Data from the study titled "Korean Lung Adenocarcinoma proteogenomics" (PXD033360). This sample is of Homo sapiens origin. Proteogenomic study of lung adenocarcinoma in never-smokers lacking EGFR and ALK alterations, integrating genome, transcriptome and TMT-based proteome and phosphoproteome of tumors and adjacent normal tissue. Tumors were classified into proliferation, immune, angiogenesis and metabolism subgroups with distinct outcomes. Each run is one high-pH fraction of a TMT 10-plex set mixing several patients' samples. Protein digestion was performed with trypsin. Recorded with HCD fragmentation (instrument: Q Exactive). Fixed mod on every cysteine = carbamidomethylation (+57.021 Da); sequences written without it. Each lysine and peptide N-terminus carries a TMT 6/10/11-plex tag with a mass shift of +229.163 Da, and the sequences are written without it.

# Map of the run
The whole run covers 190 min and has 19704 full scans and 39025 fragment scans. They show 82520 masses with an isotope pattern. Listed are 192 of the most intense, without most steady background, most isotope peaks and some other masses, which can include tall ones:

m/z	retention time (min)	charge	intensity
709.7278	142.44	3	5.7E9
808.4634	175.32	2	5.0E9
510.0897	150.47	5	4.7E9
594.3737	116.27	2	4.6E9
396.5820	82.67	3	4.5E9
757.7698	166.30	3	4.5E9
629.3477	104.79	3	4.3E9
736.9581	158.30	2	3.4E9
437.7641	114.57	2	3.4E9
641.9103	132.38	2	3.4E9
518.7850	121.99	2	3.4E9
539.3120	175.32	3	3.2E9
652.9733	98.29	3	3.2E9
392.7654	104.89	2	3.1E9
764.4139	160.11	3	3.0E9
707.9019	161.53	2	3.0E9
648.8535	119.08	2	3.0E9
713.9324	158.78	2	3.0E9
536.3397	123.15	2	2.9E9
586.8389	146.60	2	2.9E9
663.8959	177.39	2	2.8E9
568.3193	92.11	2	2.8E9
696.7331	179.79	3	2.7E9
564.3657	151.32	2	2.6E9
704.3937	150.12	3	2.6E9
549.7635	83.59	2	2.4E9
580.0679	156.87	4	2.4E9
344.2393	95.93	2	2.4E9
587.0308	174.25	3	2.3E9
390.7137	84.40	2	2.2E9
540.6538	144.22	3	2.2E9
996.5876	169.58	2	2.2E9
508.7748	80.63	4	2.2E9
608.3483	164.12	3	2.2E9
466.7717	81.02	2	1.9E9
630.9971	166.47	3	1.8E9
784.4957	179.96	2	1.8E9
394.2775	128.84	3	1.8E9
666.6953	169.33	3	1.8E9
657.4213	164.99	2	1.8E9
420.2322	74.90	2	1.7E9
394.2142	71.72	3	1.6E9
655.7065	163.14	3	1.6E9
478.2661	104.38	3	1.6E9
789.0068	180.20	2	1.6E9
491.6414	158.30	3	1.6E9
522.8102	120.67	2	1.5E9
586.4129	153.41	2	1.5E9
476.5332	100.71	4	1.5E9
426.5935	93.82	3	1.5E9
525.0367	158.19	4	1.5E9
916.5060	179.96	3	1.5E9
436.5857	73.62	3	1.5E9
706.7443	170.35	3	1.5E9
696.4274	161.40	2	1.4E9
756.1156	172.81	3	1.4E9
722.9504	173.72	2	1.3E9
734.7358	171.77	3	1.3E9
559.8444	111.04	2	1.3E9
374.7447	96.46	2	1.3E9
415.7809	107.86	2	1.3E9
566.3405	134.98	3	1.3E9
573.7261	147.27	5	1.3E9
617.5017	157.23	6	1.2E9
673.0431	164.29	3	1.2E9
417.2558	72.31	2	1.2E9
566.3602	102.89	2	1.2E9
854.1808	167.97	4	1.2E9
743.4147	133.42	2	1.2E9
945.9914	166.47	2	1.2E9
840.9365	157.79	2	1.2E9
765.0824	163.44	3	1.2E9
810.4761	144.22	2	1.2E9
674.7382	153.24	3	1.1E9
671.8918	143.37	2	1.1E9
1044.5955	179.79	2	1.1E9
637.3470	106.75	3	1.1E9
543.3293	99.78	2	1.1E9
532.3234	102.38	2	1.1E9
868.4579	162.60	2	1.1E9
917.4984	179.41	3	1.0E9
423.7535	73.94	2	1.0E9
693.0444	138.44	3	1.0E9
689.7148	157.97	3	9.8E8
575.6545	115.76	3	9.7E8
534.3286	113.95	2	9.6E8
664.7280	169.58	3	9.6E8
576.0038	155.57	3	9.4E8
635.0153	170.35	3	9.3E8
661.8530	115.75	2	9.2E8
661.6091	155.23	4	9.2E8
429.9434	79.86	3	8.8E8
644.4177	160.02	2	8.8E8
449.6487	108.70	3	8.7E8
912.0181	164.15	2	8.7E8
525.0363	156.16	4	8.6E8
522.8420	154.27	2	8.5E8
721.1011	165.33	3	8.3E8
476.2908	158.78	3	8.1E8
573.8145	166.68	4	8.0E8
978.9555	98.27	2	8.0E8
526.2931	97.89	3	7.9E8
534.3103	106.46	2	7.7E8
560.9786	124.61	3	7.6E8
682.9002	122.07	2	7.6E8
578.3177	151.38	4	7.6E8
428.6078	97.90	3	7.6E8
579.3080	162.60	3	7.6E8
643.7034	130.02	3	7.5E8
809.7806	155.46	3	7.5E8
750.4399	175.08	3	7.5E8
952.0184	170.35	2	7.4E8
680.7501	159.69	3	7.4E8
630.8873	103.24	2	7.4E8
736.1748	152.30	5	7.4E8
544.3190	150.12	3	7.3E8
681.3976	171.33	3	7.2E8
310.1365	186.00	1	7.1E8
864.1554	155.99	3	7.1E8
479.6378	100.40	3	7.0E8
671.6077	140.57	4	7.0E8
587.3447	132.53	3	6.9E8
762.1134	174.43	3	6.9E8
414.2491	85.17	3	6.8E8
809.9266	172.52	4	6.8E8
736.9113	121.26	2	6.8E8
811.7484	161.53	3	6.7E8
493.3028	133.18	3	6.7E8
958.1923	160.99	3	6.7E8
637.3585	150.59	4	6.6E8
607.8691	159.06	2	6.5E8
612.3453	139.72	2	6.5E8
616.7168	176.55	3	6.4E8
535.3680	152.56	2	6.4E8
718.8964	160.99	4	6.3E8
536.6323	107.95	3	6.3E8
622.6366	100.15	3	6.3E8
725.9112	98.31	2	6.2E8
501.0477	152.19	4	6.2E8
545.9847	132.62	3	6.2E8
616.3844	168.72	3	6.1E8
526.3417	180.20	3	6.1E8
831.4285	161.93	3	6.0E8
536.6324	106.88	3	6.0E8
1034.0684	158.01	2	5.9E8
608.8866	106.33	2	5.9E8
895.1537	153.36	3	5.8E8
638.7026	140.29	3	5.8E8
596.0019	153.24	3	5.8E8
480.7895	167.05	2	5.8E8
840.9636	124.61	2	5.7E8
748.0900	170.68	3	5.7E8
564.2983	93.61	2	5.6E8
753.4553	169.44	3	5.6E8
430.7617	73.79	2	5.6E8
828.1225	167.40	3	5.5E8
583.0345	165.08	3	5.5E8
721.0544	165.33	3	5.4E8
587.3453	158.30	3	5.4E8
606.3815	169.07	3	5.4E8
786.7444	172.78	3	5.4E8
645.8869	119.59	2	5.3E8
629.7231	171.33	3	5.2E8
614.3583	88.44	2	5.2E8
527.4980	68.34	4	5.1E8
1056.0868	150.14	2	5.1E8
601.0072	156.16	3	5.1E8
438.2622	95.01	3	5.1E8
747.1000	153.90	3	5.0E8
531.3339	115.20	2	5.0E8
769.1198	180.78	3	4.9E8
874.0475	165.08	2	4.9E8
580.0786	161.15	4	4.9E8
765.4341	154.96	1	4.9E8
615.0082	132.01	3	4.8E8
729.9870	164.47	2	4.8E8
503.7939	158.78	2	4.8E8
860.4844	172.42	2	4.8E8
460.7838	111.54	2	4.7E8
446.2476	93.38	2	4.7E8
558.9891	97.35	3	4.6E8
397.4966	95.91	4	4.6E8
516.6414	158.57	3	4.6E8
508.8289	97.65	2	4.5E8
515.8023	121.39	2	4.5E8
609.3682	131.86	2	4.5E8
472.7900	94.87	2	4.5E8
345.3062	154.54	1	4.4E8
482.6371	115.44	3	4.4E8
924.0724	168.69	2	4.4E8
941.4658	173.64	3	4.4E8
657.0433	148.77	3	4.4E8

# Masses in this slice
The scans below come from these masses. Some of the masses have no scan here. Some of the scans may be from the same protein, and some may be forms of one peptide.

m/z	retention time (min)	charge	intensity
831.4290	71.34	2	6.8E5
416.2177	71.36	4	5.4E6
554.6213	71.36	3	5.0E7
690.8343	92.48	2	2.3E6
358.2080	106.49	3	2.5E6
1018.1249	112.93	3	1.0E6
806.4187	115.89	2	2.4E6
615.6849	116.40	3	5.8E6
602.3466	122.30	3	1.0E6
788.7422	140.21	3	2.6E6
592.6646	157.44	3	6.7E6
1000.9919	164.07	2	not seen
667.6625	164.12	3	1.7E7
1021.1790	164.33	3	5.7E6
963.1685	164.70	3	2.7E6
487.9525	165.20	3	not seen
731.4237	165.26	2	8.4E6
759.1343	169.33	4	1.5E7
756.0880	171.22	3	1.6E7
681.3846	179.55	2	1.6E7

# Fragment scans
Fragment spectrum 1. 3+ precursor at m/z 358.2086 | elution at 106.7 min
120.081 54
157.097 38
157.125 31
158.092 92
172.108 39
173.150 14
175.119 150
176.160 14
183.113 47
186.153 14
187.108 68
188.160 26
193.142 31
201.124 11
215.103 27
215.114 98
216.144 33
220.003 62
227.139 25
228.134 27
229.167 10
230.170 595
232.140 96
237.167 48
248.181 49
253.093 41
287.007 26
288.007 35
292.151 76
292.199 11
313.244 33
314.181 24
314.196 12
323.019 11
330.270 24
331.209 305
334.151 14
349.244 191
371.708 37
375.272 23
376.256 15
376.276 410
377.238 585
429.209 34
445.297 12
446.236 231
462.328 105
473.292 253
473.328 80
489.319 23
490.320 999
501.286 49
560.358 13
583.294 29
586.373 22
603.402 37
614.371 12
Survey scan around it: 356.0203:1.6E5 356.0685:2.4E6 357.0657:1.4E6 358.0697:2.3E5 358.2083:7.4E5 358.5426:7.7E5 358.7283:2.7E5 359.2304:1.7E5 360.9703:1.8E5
Peak labels: 490.320 = b2, 230.170 = tag ion, 377.238 = b1, 331.209 = y3, 446.236 = y4, 349.244 = a1, 175.119 = y1, 462.328 = a2, 215.114 = y2-NH3, 232.140 = y2, 158.092 = y1-NH3, 292.151 = y5^2, 187.108 = DV-CO internal, 120.081 = Imm-F, 253.093 = HD internal, 157.097 = VG internal, 371.708 = b4^2, 429.209 = y4-NH3, 583.294 = y5, 215.103 = DV internal, 314.181 = y3-NH3, 314.196 = b3^2
Matches:
  FLHDVGR - very strong, 99%

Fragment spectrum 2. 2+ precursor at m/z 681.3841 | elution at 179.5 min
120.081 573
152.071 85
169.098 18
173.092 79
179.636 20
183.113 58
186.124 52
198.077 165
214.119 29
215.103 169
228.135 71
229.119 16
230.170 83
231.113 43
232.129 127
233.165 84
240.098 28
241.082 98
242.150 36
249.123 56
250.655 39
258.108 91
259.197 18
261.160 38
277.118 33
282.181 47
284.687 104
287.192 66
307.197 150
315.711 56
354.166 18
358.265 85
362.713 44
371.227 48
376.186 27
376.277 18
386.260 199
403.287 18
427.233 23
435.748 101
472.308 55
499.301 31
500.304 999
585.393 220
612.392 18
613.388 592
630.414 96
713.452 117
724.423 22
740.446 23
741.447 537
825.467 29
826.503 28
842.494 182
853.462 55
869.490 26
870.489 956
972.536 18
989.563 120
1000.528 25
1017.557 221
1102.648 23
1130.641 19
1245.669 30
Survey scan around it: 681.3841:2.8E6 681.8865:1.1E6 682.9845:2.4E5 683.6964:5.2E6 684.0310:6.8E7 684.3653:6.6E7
Peak labels: 500.304 = b3, 870.489 = b6, 613.388 = b4, 120.081 = Imm-F, 741.447 = b5, 1017.557 = b7, 585.393 = a4, 386.260 = b2, 842.494 = a6, 215.103 = y2-NH3, 232.129 = y2, 989.563 = a7, 713.452 = a5, 258.108 = QE internal, 358.265 = a2, 233.165 = FL-CO internal, 230.170 = tag ion, 228.135 = NL internal, 287.192 = b1, 249.123 = EF-CO internal, 472.308 = a3, 853.462 = b6-NH3, 261.160 = FL internal, 242.150 = LQ internal, 277.118 = EF internal, 214.119 = y2-H2O, 240.098 = QE-H2O internal, 1000.528 = b7-NH3, 1102.648 = a8, 724.423 = b5-NH3, 1130.641 = b8, 259.197 = a1
Matches:
  GVNLQEFLNV - very strong, 99%

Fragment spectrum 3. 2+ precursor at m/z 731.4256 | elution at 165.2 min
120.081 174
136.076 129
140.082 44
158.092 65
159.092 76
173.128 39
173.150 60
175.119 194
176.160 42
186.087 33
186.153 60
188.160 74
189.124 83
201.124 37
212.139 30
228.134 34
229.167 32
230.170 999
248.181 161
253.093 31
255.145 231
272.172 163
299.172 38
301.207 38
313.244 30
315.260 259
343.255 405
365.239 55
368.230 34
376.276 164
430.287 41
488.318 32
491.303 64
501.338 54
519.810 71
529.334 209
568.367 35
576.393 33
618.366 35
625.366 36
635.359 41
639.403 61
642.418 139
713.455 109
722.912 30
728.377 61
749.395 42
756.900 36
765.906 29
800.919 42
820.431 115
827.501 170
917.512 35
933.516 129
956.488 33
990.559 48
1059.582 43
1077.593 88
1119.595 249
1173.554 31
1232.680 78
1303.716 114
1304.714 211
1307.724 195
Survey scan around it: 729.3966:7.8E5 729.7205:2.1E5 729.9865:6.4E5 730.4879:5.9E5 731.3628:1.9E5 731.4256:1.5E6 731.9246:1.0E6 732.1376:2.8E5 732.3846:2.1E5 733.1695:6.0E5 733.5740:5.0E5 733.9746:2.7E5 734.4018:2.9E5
Peak labels: 230.170 = tag ion, 343.255 = b1, 315.260 = a1, 1119.595 = y9, 255.145 = y2-NH3, 529.334 = b2, 175.119 = y1, 827.501 = b5, 272.172 = y2, 642.418 = b3, 136.076 = Imm-Y, 933.516 = y8, 820.431 = y7, 713.455 = b4, 1077.593 = b7, 159.092 = Imm-W, 158.092 = y1-NH3, 501.338 = a2, 990.559 = b6, 1059.582 = b7-H2O, 749.395 = y6, 173.128 = SL-CO internal, 299.172 = IAN internal, 201.124 = SL internal, 368.230 = y3-NH3, 186.087 = AN internal, 722.912 = precursor-NH3^2
Matches:
  LWIANYSLPR - very strong, 99%

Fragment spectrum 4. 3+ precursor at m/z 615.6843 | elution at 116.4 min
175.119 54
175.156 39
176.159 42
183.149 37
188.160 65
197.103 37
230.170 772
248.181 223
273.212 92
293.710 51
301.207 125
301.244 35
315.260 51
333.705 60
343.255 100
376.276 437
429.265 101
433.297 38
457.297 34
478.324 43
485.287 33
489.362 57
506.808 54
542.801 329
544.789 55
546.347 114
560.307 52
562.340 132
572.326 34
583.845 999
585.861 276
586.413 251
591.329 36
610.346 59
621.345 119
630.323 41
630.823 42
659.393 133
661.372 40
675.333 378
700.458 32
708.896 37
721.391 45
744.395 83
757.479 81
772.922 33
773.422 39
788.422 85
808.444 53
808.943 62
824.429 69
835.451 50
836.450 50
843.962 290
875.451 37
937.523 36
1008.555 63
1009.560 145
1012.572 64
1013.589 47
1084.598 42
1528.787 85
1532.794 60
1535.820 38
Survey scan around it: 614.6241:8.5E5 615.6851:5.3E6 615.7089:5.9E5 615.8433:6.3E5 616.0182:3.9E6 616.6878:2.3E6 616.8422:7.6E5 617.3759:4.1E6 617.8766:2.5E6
Peak labels: 230.170 = tag ion, 376.276 = y1, 675.333 = b4, 585.861 = y9^2, 586.413 = y3, 301.207 = b1, 429.265 = b2, 273.212 = a1, 788.422 = b5, 757.479 = y5, 489.362 = y2, 544.789 = b8^2, 560.307 = b3, 293.710 = y3^2, 630.823 = b10^2+i, 630.323 = b10^2, 773.422 = y12^2+i, 708.896 = y11^2, 875.451 = b6, 457.297 = y6^2, 772.922 = y12^2, 700.458 = y4
Matches:
  AQMDLSGRGNPIK - very strong, 99%

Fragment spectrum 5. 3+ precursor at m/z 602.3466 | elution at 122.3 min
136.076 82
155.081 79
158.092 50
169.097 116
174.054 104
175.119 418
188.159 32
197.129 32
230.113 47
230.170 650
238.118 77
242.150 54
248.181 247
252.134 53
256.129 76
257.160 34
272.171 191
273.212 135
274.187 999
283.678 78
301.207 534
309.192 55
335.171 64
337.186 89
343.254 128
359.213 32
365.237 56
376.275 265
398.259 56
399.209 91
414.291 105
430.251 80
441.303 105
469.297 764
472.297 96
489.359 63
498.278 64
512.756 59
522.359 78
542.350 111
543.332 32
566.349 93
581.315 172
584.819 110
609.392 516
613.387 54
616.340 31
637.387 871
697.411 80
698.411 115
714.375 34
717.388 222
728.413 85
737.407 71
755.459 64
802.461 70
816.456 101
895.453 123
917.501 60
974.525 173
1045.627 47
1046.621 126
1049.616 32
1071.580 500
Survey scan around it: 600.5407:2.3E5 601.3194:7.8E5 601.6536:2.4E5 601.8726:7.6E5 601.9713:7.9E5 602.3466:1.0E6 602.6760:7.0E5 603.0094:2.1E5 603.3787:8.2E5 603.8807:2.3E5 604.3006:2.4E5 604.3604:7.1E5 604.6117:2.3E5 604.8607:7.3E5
Peak labels: 274.187 = y2, 637.387 = b5, 469.297 = b3, 230.170 = tag ion, 301.207 = b1, 609.392 = a5, 1071.580 = y10, 175.119 = y1, 717.388 = y6, 974.525 = y9, 273.212 = a1, 169.097 = PA internal, 584.819 = y11^2, 441.303 = a3, 816.456 = y7, 566.349 = b4, 337.186 = PAPA internal, 155.081 = PG internal, 238.118 = PGT-H2O internal, 256.129 = PGT internal, 917.501 = y8, 398.259 = b2, 252.134 = PPG internal, 158.092 = y1-NH3, 230.113 = TQ internal, 257.160 = y2-NH3, 616.340 = y5
Matches:
  APAPAPPGTVTQVDVR - strong, 90%

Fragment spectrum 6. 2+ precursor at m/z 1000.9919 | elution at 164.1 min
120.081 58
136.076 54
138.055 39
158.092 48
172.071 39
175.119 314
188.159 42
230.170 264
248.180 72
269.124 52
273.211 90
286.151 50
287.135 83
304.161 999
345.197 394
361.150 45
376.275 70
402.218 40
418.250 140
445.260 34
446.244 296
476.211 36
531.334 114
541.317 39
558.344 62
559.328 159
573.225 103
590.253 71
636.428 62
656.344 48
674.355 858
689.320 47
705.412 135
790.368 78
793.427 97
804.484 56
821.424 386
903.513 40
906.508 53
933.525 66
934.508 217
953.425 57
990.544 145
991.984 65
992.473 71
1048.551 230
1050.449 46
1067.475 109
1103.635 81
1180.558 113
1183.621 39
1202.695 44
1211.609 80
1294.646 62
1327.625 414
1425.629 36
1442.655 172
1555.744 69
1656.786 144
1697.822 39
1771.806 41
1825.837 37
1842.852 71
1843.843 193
Peak labels: 304.161 = y2, 674.355 = b4, 1327.625 = y11, 345.197 = b1, 821.424 = b5, 175.119 = y1, 446.244 = b2, 230.170 = tag ion, 1048.551 = b7, 934.508 = b6, 1442.655 = y12, 559.328 = b3, 1656.786 = y14, 418.250 = a2, 531.334 = a3, 1180.558 = y10, 1067.475 = y9, 573.225 = y5-NH3, 793.427 = a5, 287.135 = y2-NH3, 1211.609 = b8, 790.368 = y7, 992.473 = precursor-NH3^2, 590.253 = y5, 1555.744 = y13, 991.984 = precursor-H2O^2, 1294.646 = b9-H2O, 120.081 = Imm-F, 953.425 = y8, 136.076 = Imm-Y, 906.508 = a6, 286.151 = y2-H2O, 656.344 = b4-H2O, 158.092 = y1-NH3, 689.320 = y6, 1050.449 = y9-NH3, 1697.822 = b13, 172.071 = NG internal, 541.317 = b3-H2O, 1183.621 = a8, 476.211 = y4, 1425.629 = y12-NH3
Matches:
  DTIDFLNYTVNGDER - very strong, 99%
Likely interfering peptide: SQLFVEGLVQGNVTSTESM[Oxidation]DFLK (3+, m/z 1001.87): 376.275 = y1, 445.260 = b2, 558.344 = b3, 636.428 = y3, 705.412 = b4, 804.484 = b5, 933.525 = b6, 990.544 = b7, 1103.635 = b8, 1202.695 = b9

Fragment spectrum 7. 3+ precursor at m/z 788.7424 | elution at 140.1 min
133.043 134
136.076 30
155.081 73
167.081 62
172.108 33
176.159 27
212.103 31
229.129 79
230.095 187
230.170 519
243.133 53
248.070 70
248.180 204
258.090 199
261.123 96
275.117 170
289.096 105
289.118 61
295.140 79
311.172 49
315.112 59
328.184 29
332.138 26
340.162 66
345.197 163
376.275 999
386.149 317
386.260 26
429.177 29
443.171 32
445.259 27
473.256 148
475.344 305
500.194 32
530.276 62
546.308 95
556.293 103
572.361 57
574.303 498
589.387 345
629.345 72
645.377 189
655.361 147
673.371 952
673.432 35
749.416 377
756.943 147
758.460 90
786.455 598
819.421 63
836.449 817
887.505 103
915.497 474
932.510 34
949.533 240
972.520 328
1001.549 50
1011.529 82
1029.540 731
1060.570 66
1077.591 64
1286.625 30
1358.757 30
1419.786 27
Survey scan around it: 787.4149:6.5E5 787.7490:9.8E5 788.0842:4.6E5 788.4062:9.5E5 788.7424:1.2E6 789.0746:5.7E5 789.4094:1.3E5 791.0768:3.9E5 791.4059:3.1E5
Peak labels: 376.275 = y1, 673.371 = b4, 836.449 = y5, 1029.540 = b8, 786.455 = b5, 230.170 = tag ion, 574.303 = b3, 915.497 = b6, 749.416 = y4, 589.387 = y3, 972.520 = b7, 386.149 = PCQ internal, 475.344 = y2, 949.533 = y6, 258.090 = PC internal, 645.377 = a4, 230.095 = PC-CO internal, 345.197 = b1, 473.256 = b2, 655.361 = b4-H2O, 133.043 = Imm-C(cam), 289.096 = CQ internal, 887.505 = a6, 556.293 = b3-H2O, 546.308 = a3, 758.460 = a5, 1011.529 = b8-H2O, 155.081 = GP internal, 248.070 = SC internal, 1060.570 = y7-NH3, 1077.591 = y7, 819.421 = y5-NH3, 315.112 = GPC internal, 572.361 = y3-NH3, 243.133 = LE internal, 1001.549 = a8, 932.510 = y6-NH3, 443.171 = GPCQ internal, 212.103 = GGP internal, 1286.625 = b10, 445.259 = a2
Matches:
  DQTVLEGGPCQLSCNVK at M+1 - very strong, 99%

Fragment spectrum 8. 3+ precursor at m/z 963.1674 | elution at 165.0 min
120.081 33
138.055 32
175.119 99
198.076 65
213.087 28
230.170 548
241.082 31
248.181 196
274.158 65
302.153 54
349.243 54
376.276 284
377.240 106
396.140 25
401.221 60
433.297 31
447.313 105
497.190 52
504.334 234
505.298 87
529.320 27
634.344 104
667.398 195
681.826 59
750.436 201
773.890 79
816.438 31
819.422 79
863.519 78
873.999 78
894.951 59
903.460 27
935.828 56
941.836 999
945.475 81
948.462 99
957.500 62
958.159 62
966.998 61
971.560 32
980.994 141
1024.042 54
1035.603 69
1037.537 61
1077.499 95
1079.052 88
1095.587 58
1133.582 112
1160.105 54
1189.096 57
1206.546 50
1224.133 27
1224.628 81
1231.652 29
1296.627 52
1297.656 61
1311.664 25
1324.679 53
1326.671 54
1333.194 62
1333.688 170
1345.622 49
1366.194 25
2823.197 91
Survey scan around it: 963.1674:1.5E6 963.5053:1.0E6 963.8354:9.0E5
Peak labels: 941.836 = precursor-CH4SO^3, 230.170 = tag ion, 376.276 = y1, 504.334 = y3, 750.436 = y5-CH4SO, 667.398 = y4, 980.994 = b15^2, 377.240 = b1, 447.313 = y2, 634.344 = b3, 948.462 = b6, 1077.499 = b7, 505.298 = b2, 945.475 = b14^2, 773.890 = b11^2, 819.422 = b5, 863.519 = y6-CH4SO, 1035.603 = y8-CH4SO, 957.500 = precursor-NH3^3, 1037.537 = b16^2, 894.951 = b13^2, 681.826 = b9^2, 349.243 = a1, 1206.546 = b8, 1345.622 = b9-NH3, 120.081 = Imm-F
Matches:
  FQEGQEEERLALETALM[Oxidation]YGAK - very strong, 99%

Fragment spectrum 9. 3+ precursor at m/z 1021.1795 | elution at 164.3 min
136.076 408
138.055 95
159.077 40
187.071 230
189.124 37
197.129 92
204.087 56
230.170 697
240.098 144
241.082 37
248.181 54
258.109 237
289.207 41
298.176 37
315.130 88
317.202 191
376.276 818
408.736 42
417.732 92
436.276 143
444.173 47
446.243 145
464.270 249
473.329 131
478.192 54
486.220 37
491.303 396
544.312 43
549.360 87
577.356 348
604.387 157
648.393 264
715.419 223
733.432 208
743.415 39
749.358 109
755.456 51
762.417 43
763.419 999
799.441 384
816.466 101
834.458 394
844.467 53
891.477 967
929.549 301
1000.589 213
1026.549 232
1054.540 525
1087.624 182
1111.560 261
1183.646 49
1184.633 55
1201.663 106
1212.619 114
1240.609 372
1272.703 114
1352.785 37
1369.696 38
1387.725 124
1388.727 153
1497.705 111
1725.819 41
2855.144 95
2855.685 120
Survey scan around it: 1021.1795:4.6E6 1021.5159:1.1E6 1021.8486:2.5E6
Peak labels: 763.419 = b5, 891.477 = b7, 376.276 = y1, 230.170 = tag ion, 1054.540 = b8, 136.076 = Imm-Y, 491.303 = y2, 834.458 = b6, 1240.609 = b10, 577.356 = b3, 929.549 = y6-CH4SO, 648.393 = b4, 1111.560 = b9, 464.270 = b2, 258.109 = EQ internal, 1026.549 = a8, 187.071 = AD internal, 715.419 = y4-H2O, 1000.589 = y7-CH4SO, 733.432 = y4, 317.202 = b1, 1087.624 = y8-CH4SO, 604.387 = y3, 1388.727 = y11-CH4SO+i, 240.098 = EQ-H2O internal, 436.276 = a2, 1387.725 = y11-CH4SO, 1272.703 = y10-CH4SO, 1497.705 = b12, 1201.663 = y9-CH4SO, 816.466 = y5-CH4SO, 315.130 = GEQ internal, 549.360 = a3, 478.192 = YGEQ internal, 444.173 = GEQE internal, 289.207 = a1, 1725.819 = b14, 159.077 = SA internal, 486.220 = QELD internal
Matches:
  SFLADAGYGEQELDANSALM[Oxidation]ELDK - strong, 90%

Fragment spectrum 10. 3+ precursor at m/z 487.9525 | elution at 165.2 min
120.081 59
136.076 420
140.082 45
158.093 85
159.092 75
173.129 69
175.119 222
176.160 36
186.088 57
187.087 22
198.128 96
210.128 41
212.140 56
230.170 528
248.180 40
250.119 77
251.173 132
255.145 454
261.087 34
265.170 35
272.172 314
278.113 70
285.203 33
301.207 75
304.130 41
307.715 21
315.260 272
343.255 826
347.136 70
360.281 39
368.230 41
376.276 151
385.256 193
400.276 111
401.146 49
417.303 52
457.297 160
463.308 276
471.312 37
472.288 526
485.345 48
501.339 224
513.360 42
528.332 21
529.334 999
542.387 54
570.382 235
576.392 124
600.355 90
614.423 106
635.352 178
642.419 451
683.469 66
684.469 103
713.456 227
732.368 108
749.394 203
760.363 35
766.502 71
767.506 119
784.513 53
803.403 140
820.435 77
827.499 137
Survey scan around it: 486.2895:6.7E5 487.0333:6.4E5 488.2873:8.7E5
Same neutral mass as scan 3, in a different charge state and at about the same time. Recurring here: that scan's b2, b3, b4, b5, y1, y2, y6 and y7.
Peak labels: 529.334 = b2, 343.255 = b1, 230.170 = tag ion, 472.288 = y4, 255.145 = y2-NH3, 642.419 = b3, 136.076 = Imm-Y, 272.172 = y2, 315.260 = a1, 713.456 = b4, 501.339 = a2, 175.119 = y1, 749.394 = y6, 385.256 = y3, 635.352 = y5, 803.403 = y7-NH3, 827.499 = b5, 732.368 = y6-NH3, 614.423 = a3, 158.093 = y1-NH3, 250.119 = NY-CO internal, 820.435 = y7, 159.092 = Imm-W, 278.113 = NY internal, 186.088 = AN internal, 368.230 = y3-NH3
Matches:
  LWIANYSLPR - very strong, 99%
Likely interfering peptide: AVGLLTVISK (3+, m/z 486.99): 376.276 = y1, 400.276 = b2, 457.297 = b3, 463.308 = y2, 570.382 = b4, 576.392 = y3, 683.469 = b5, 784.513 = b6

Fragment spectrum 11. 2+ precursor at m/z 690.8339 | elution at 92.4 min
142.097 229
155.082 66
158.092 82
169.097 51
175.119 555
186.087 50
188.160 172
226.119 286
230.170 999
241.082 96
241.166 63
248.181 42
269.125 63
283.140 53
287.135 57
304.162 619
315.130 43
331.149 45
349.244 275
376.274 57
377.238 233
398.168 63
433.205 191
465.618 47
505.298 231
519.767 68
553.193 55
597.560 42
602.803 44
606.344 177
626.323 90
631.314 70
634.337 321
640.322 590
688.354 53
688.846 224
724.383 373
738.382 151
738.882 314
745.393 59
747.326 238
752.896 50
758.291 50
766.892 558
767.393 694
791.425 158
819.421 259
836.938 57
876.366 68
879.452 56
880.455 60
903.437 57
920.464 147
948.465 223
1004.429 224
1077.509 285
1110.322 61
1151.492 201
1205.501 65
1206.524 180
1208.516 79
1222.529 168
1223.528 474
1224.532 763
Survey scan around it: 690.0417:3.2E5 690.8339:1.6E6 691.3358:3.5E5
Relative to scan 8, this peptide measures about 1506.83 Da lighter. The peaks in common include that scan's b1, b2, b3, b5, b6 and b7.
Peak labels: 230.170 = tag ion, 304.162 = y2, 175.119 = y1, 634.337 = b3, 1077.509 = b7, 349.244 = a1, 819.421 = b5, 747.326 = y6, 377.238 = b1, 505.298 = b2, 1004.429 = y8, 948.465 = b6, 433.205 = y3, 606.344 = a3, 791.425 = a5, 920.464 = a6, 158.092 = y1-NH3, 876.366 = y7, 287.135 = y2-NH3, 315.130 = QEG internal
Matches:
  FQEGQEEER - very strong, 99%

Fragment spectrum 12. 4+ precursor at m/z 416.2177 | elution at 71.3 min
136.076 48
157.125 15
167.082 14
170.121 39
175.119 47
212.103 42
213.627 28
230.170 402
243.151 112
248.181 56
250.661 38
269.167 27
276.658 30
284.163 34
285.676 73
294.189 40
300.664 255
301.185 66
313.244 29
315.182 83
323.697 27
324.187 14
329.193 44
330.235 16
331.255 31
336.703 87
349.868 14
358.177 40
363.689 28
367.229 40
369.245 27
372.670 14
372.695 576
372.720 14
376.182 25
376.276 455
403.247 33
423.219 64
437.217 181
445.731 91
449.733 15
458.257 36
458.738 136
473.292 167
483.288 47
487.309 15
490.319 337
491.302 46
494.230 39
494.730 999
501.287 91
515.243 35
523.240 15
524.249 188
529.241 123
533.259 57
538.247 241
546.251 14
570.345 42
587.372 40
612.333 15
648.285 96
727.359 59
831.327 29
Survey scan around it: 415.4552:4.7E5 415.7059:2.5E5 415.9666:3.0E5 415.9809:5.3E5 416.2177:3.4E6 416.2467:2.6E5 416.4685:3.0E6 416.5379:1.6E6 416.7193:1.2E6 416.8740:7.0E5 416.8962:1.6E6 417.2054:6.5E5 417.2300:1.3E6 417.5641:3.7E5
Peak labels: 494.730 = b6^2, 372.695 = b4^2, 376.276 = y1, 230.170 = tag ion, 490.319 = y2, 538.247 = b7^2, 437.217 = b5^2, 473.292 = y2-NH3, 529.241 = b7-H2O^2, 315.182 = b3^2, 285.676 = y3-NH3^2, 727.359 = b4-NH3, 483.288 = b2-NH3, 329.193 = y4-NH3^2, 570.345 = y3-NH3, 212.103 = PN internal, 294.189 = y3^2, 587.372 = y3, 250.661 = b2^2, 363.689 = b4-H2O^2, 612.333 = b3-NH3
Matches:
  RNEDEDSPNK - very strong, 99%

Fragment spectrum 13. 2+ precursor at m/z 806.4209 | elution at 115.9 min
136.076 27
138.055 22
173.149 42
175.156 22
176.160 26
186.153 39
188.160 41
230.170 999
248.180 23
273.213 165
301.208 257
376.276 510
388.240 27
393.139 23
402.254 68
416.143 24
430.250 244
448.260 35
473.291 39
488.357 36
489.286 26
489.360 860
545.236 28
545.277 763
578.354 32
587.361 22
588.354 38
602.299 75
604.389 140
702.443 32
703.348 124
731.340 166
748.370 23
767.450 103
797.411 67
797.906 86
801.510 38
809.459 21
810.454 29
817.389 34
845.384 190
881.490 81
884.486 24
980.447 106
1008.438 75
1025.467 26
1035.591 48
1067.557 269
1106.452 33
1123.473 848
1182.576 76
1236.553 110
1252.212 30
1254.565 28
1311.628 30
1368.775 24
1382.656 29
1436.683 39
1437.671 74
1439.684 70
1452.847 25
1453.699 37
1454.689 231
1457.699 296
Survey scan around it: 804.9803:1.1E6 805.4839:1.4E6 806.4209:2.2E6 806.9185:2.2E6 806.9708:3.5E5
Peak labels: 230.170 = tag ion, 489.360 = y2, 1123.473 = b8, 545.277 = b3, 376.276 = y1, 1067.557 = y7, 301.208 = b1, 430.250 = b2, 845.384 = b6, 731.340 = b5, 273.213 = a1, 604.389 = y3, 703.348 = a5, 1236.553 = b9, 980.447 = a7, 767.450 = y4, 797.906 = precursor-NH3^2, 881.490 = y5, 1182.576 = y8, 602.299 = b4, 1008.438 = b7, 402.254 = a2, 797.411 = precursor-H2O^2, 817.389 = a6, 1106.452 = b8-NH3, 1311.628 = y9, 136.076 = Imm-Y, 416.143 = DGEN internal, 393.139 = NYD internal, 587.361 = y3-NH3
Matches:
  AEDGENYDIK - very strong, 99%

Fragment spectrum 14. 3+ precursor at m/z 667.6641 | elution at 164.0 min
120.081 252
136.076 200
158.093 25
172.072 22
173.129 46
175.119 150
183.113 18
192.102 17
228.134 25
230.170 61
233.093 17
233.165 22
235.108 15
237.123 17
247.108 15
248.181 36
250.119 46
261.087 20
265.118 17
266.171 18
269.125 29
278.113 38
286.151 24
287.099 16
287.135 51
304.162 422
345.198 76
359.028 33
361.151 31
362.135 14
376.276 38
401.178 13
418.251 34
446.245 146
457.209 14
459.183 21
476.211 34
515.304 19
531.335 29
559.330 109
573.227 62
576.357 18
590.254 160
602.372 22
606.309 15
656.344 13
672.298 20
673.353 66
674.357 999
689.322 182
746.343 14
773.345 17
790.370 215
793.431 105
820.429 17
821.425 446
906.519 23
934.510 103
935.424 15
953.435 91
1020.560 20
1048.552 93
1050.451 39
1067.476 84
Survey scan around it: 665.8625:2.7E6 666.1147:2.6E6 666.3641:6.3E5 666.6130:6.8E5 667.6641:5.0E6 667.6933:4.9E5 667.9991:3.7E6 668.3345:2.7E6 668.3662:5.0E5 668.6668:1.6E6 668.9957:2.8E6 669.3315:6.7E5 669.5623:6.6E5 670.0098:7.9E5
The same neutral mass as scan 6, in a different charge state and at about the same time. Shared peaks include scan 6's y1, y2, y4, y5, y6, y7, y8 and y9.
Peak labels: 674.357 = b4, 821.425 = b5, 304.162 = y2, 120.081 = Imm-F, 790.370 = y7, 136.076 = Imm-Y, 689.322 = y6, 590.254 = y5, 175.119 = y1, 446.245 = b2, 559.330 = b3, 793.431 = a5, 934.510 = b6, 1048.552 = b7, 953.435 = y8, 1067.476 = y9, 345.198 = b1, 573.227 = y5-NH3, 230.170 = tag ion, 287.135 = y2-NH3, 250.119 = NY-CO internal, 1050.451 = y9-NH3, 278.113 = NY internal, 418.251 = a2, 476.211 = y4, 531.335 = a3, 228.134 = LN internal, 158.093 = y1-NH3, 286.151 = y2-H2O, 906.519 = a6, 172.072 = NG internal, 459.183 = y4-NH3, 672.298 = y6-NH3, 1020.560 = a7, 265.118 = YT internal, 773.345 = y7-NH3, 237.123 = YT-CO internal, 287.099 = NGD internal, 935.424 = y8-H2O, 247.108 = YT-H2O internal, 401.178 = y3-H2O, 656.344 = b4-H2O
Matches:
  DTIDFLNYTVNGDER - very strong, 99%

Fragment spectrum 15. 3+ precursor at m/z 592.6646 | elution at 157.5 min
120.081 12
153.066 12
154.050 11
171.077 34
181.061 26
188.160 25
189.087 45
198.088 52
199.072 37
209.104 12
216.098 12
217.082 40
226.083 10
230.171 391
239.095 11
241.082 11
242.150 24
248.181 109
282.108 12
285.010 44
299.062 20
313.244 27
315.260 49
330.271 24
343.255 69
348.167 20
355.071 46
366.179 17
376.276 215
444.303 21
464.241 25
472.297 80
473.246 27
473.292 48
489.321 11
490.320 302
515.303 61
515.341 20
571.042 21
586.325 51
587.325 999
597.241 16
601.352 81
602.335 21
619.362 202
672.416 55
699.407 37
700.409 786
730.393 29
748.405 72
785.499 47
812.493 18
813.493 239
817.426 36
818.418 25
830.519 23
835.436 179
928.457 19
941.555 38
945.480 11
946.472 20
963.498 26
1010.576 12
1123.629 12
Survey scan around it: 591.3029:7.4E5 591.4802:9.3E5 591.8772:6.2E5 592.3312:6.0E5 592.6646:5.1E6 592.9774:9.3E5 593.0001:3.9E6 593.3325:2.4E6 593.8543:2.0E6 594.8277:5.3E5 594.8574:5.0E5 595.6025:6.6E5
Peak labels: 587.325 = b3, 700.409 = b4, 230.171 = tag ion, 490.320 = y2, 813.493 = b5, 376.276 = y1, 619.362 = y3, 835.436 = y5, 601.352 = y3-H2O, 472.297 = b2, 748.405 = y4, 343.255 = b1, 672.416 = a4, 198.088 = QS-H2O internal, 586.325 = y8-H2O^2, 315.260 = a1, 473.292 = y2-NH3, 785.499 = a5, 189.087 = SE-CO internal, 217.082 = SE internal, 941.555 = b6, 199.072 = SE-H2O internal, 817.426 = y5-H2O, 730.393 = y4-H2O, 473.246 = y6-H2O^2, 963.498 = y6, 242.150 = LQ internal, 444.303 = a2, 602.335 = y3-NH3, 946.472 = y6-NH3, 216.098 = QS internal, 1010.576 = b7-H2O, 945.480 = y6-H2O
Matches:
  IEDLLQSEENK - very strong, 99%

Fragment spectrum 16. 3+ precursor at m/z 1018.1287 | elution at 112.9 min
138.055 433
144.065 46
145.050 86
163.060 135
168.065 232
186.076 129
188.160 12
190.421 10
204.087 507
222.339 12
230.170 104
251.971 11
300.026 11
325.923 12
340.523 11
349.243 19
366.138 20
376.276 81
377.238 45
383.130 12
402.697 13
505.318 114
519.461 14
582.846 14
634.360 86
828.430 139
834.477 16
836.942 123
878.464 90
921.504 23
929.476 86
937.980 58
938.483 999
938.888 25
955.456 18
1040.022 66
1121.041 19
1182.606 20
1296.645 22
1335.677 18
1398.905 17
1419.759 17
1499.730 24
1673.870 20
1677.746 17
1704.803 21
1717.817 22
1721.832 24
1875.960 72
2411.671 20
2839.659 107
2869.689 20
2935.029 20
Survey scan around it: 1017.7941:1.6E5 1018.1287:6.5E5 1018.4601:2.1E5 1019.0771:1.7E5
Peak labels: 938.483 = Y1^2, 204.087 = ox HexNAc, 138.055 = ox HexNAc fragment, 168.065 = ox HexNAc-2H2O, 186.076 = ox HexNAc-H2O, 836.942 = Y0^2, 505.318 = y2, 230.170 = tag ion, 634.360 = y3, 376.276 = y1, 1875.960 = Y1, 1040.022 = Y2^2, 144.065 = ox HexNAc fragment, 377.238 = b1, 921.504 = y6, 1296.645 = y10, 366.138 = ox HexHexNAc, 1182.606 = y9, 1121.041 = Y3^2, 349.243 = a1, 834.477 = y5
Matches:
  FN[Glycan:HexNAc2Hex6]SSSSSLEEK at M+1 - strong, 90%

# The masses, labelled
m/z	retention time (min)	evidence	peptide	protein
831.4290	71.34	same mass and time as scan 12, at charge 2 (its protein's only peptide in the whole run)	RNEDEDSPNK	RPL31 (rests on one peptide)
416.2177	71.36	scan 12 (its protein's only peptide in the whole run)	RNEDEDSPNK	RPL31 (rests on one peptide)
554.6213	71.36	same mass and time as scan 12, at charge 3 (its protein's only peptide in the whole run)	RNEDEDSPNK	RPL31 (rests on one peptide)
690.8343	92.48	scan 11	FQEGQEEER	F13A1
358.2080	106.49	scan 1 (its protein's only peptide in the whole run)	FLHDVGR	DUS3L (rests on one peptide)
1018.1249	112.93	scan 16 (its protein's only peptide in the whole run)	FN[Glycan:HexNAc2Hex6]SSSSSLEEK at M+1	SIL1 (rests on one peptide)
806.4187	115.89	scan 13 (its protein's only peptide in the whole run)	AEDGENYDIK	TBCA (rests on one peptide)
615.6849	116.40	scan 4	AQMDLSGRGNPIK	F13A1
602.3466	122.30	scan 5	APAPAPPGTVTQVDVR	EPS8
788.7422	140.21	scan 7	DQTVLEGGPCQLSCNVK at M+1	MXRA5
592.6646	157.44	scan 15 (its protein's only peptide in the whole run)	IEDLLQSEENK	PARN (rests on one peptide)
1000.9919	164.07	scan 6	DTIDFLNYTVNGDER	EPS8
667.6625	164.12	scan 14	DTIDFLNYTVNGDER	EPS8
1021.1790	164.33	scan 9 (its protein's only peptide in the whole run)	SFLADAGYGEQELDANSALM[Oxidation]ELDK	INTS7 (rests on one peptide)
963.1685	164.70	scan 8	FQEGQEEERLALETALM[Oxidation]YGAK	F13A1
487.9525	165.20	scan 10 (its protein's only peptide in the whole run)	LWIANYSLPR	PRPF4 (rests on one peptide)
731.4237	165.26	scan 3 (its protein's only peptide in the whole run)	LWIANYSLPR	PRPF4 (rests on one peptide)
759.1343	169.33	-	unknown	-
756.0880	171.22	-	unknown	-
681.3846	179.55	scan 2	GVNLQEFLNV	F13A1

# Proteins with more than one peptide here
- Scans 2, 4, 8 and 11: 4 peptides of Coagulation factor XIII A chain (F13A1, P00488). These scans cover residues 39-48, 246-258 and 484-504 of its 732 residues.
- Scans 5, 6 and 14: 2 peptides of Epidermal growth factor receptor kinase substrate 8 (EPS8, Q12929). These scans cover residues 215-230 and 389-403 of its 822 residues.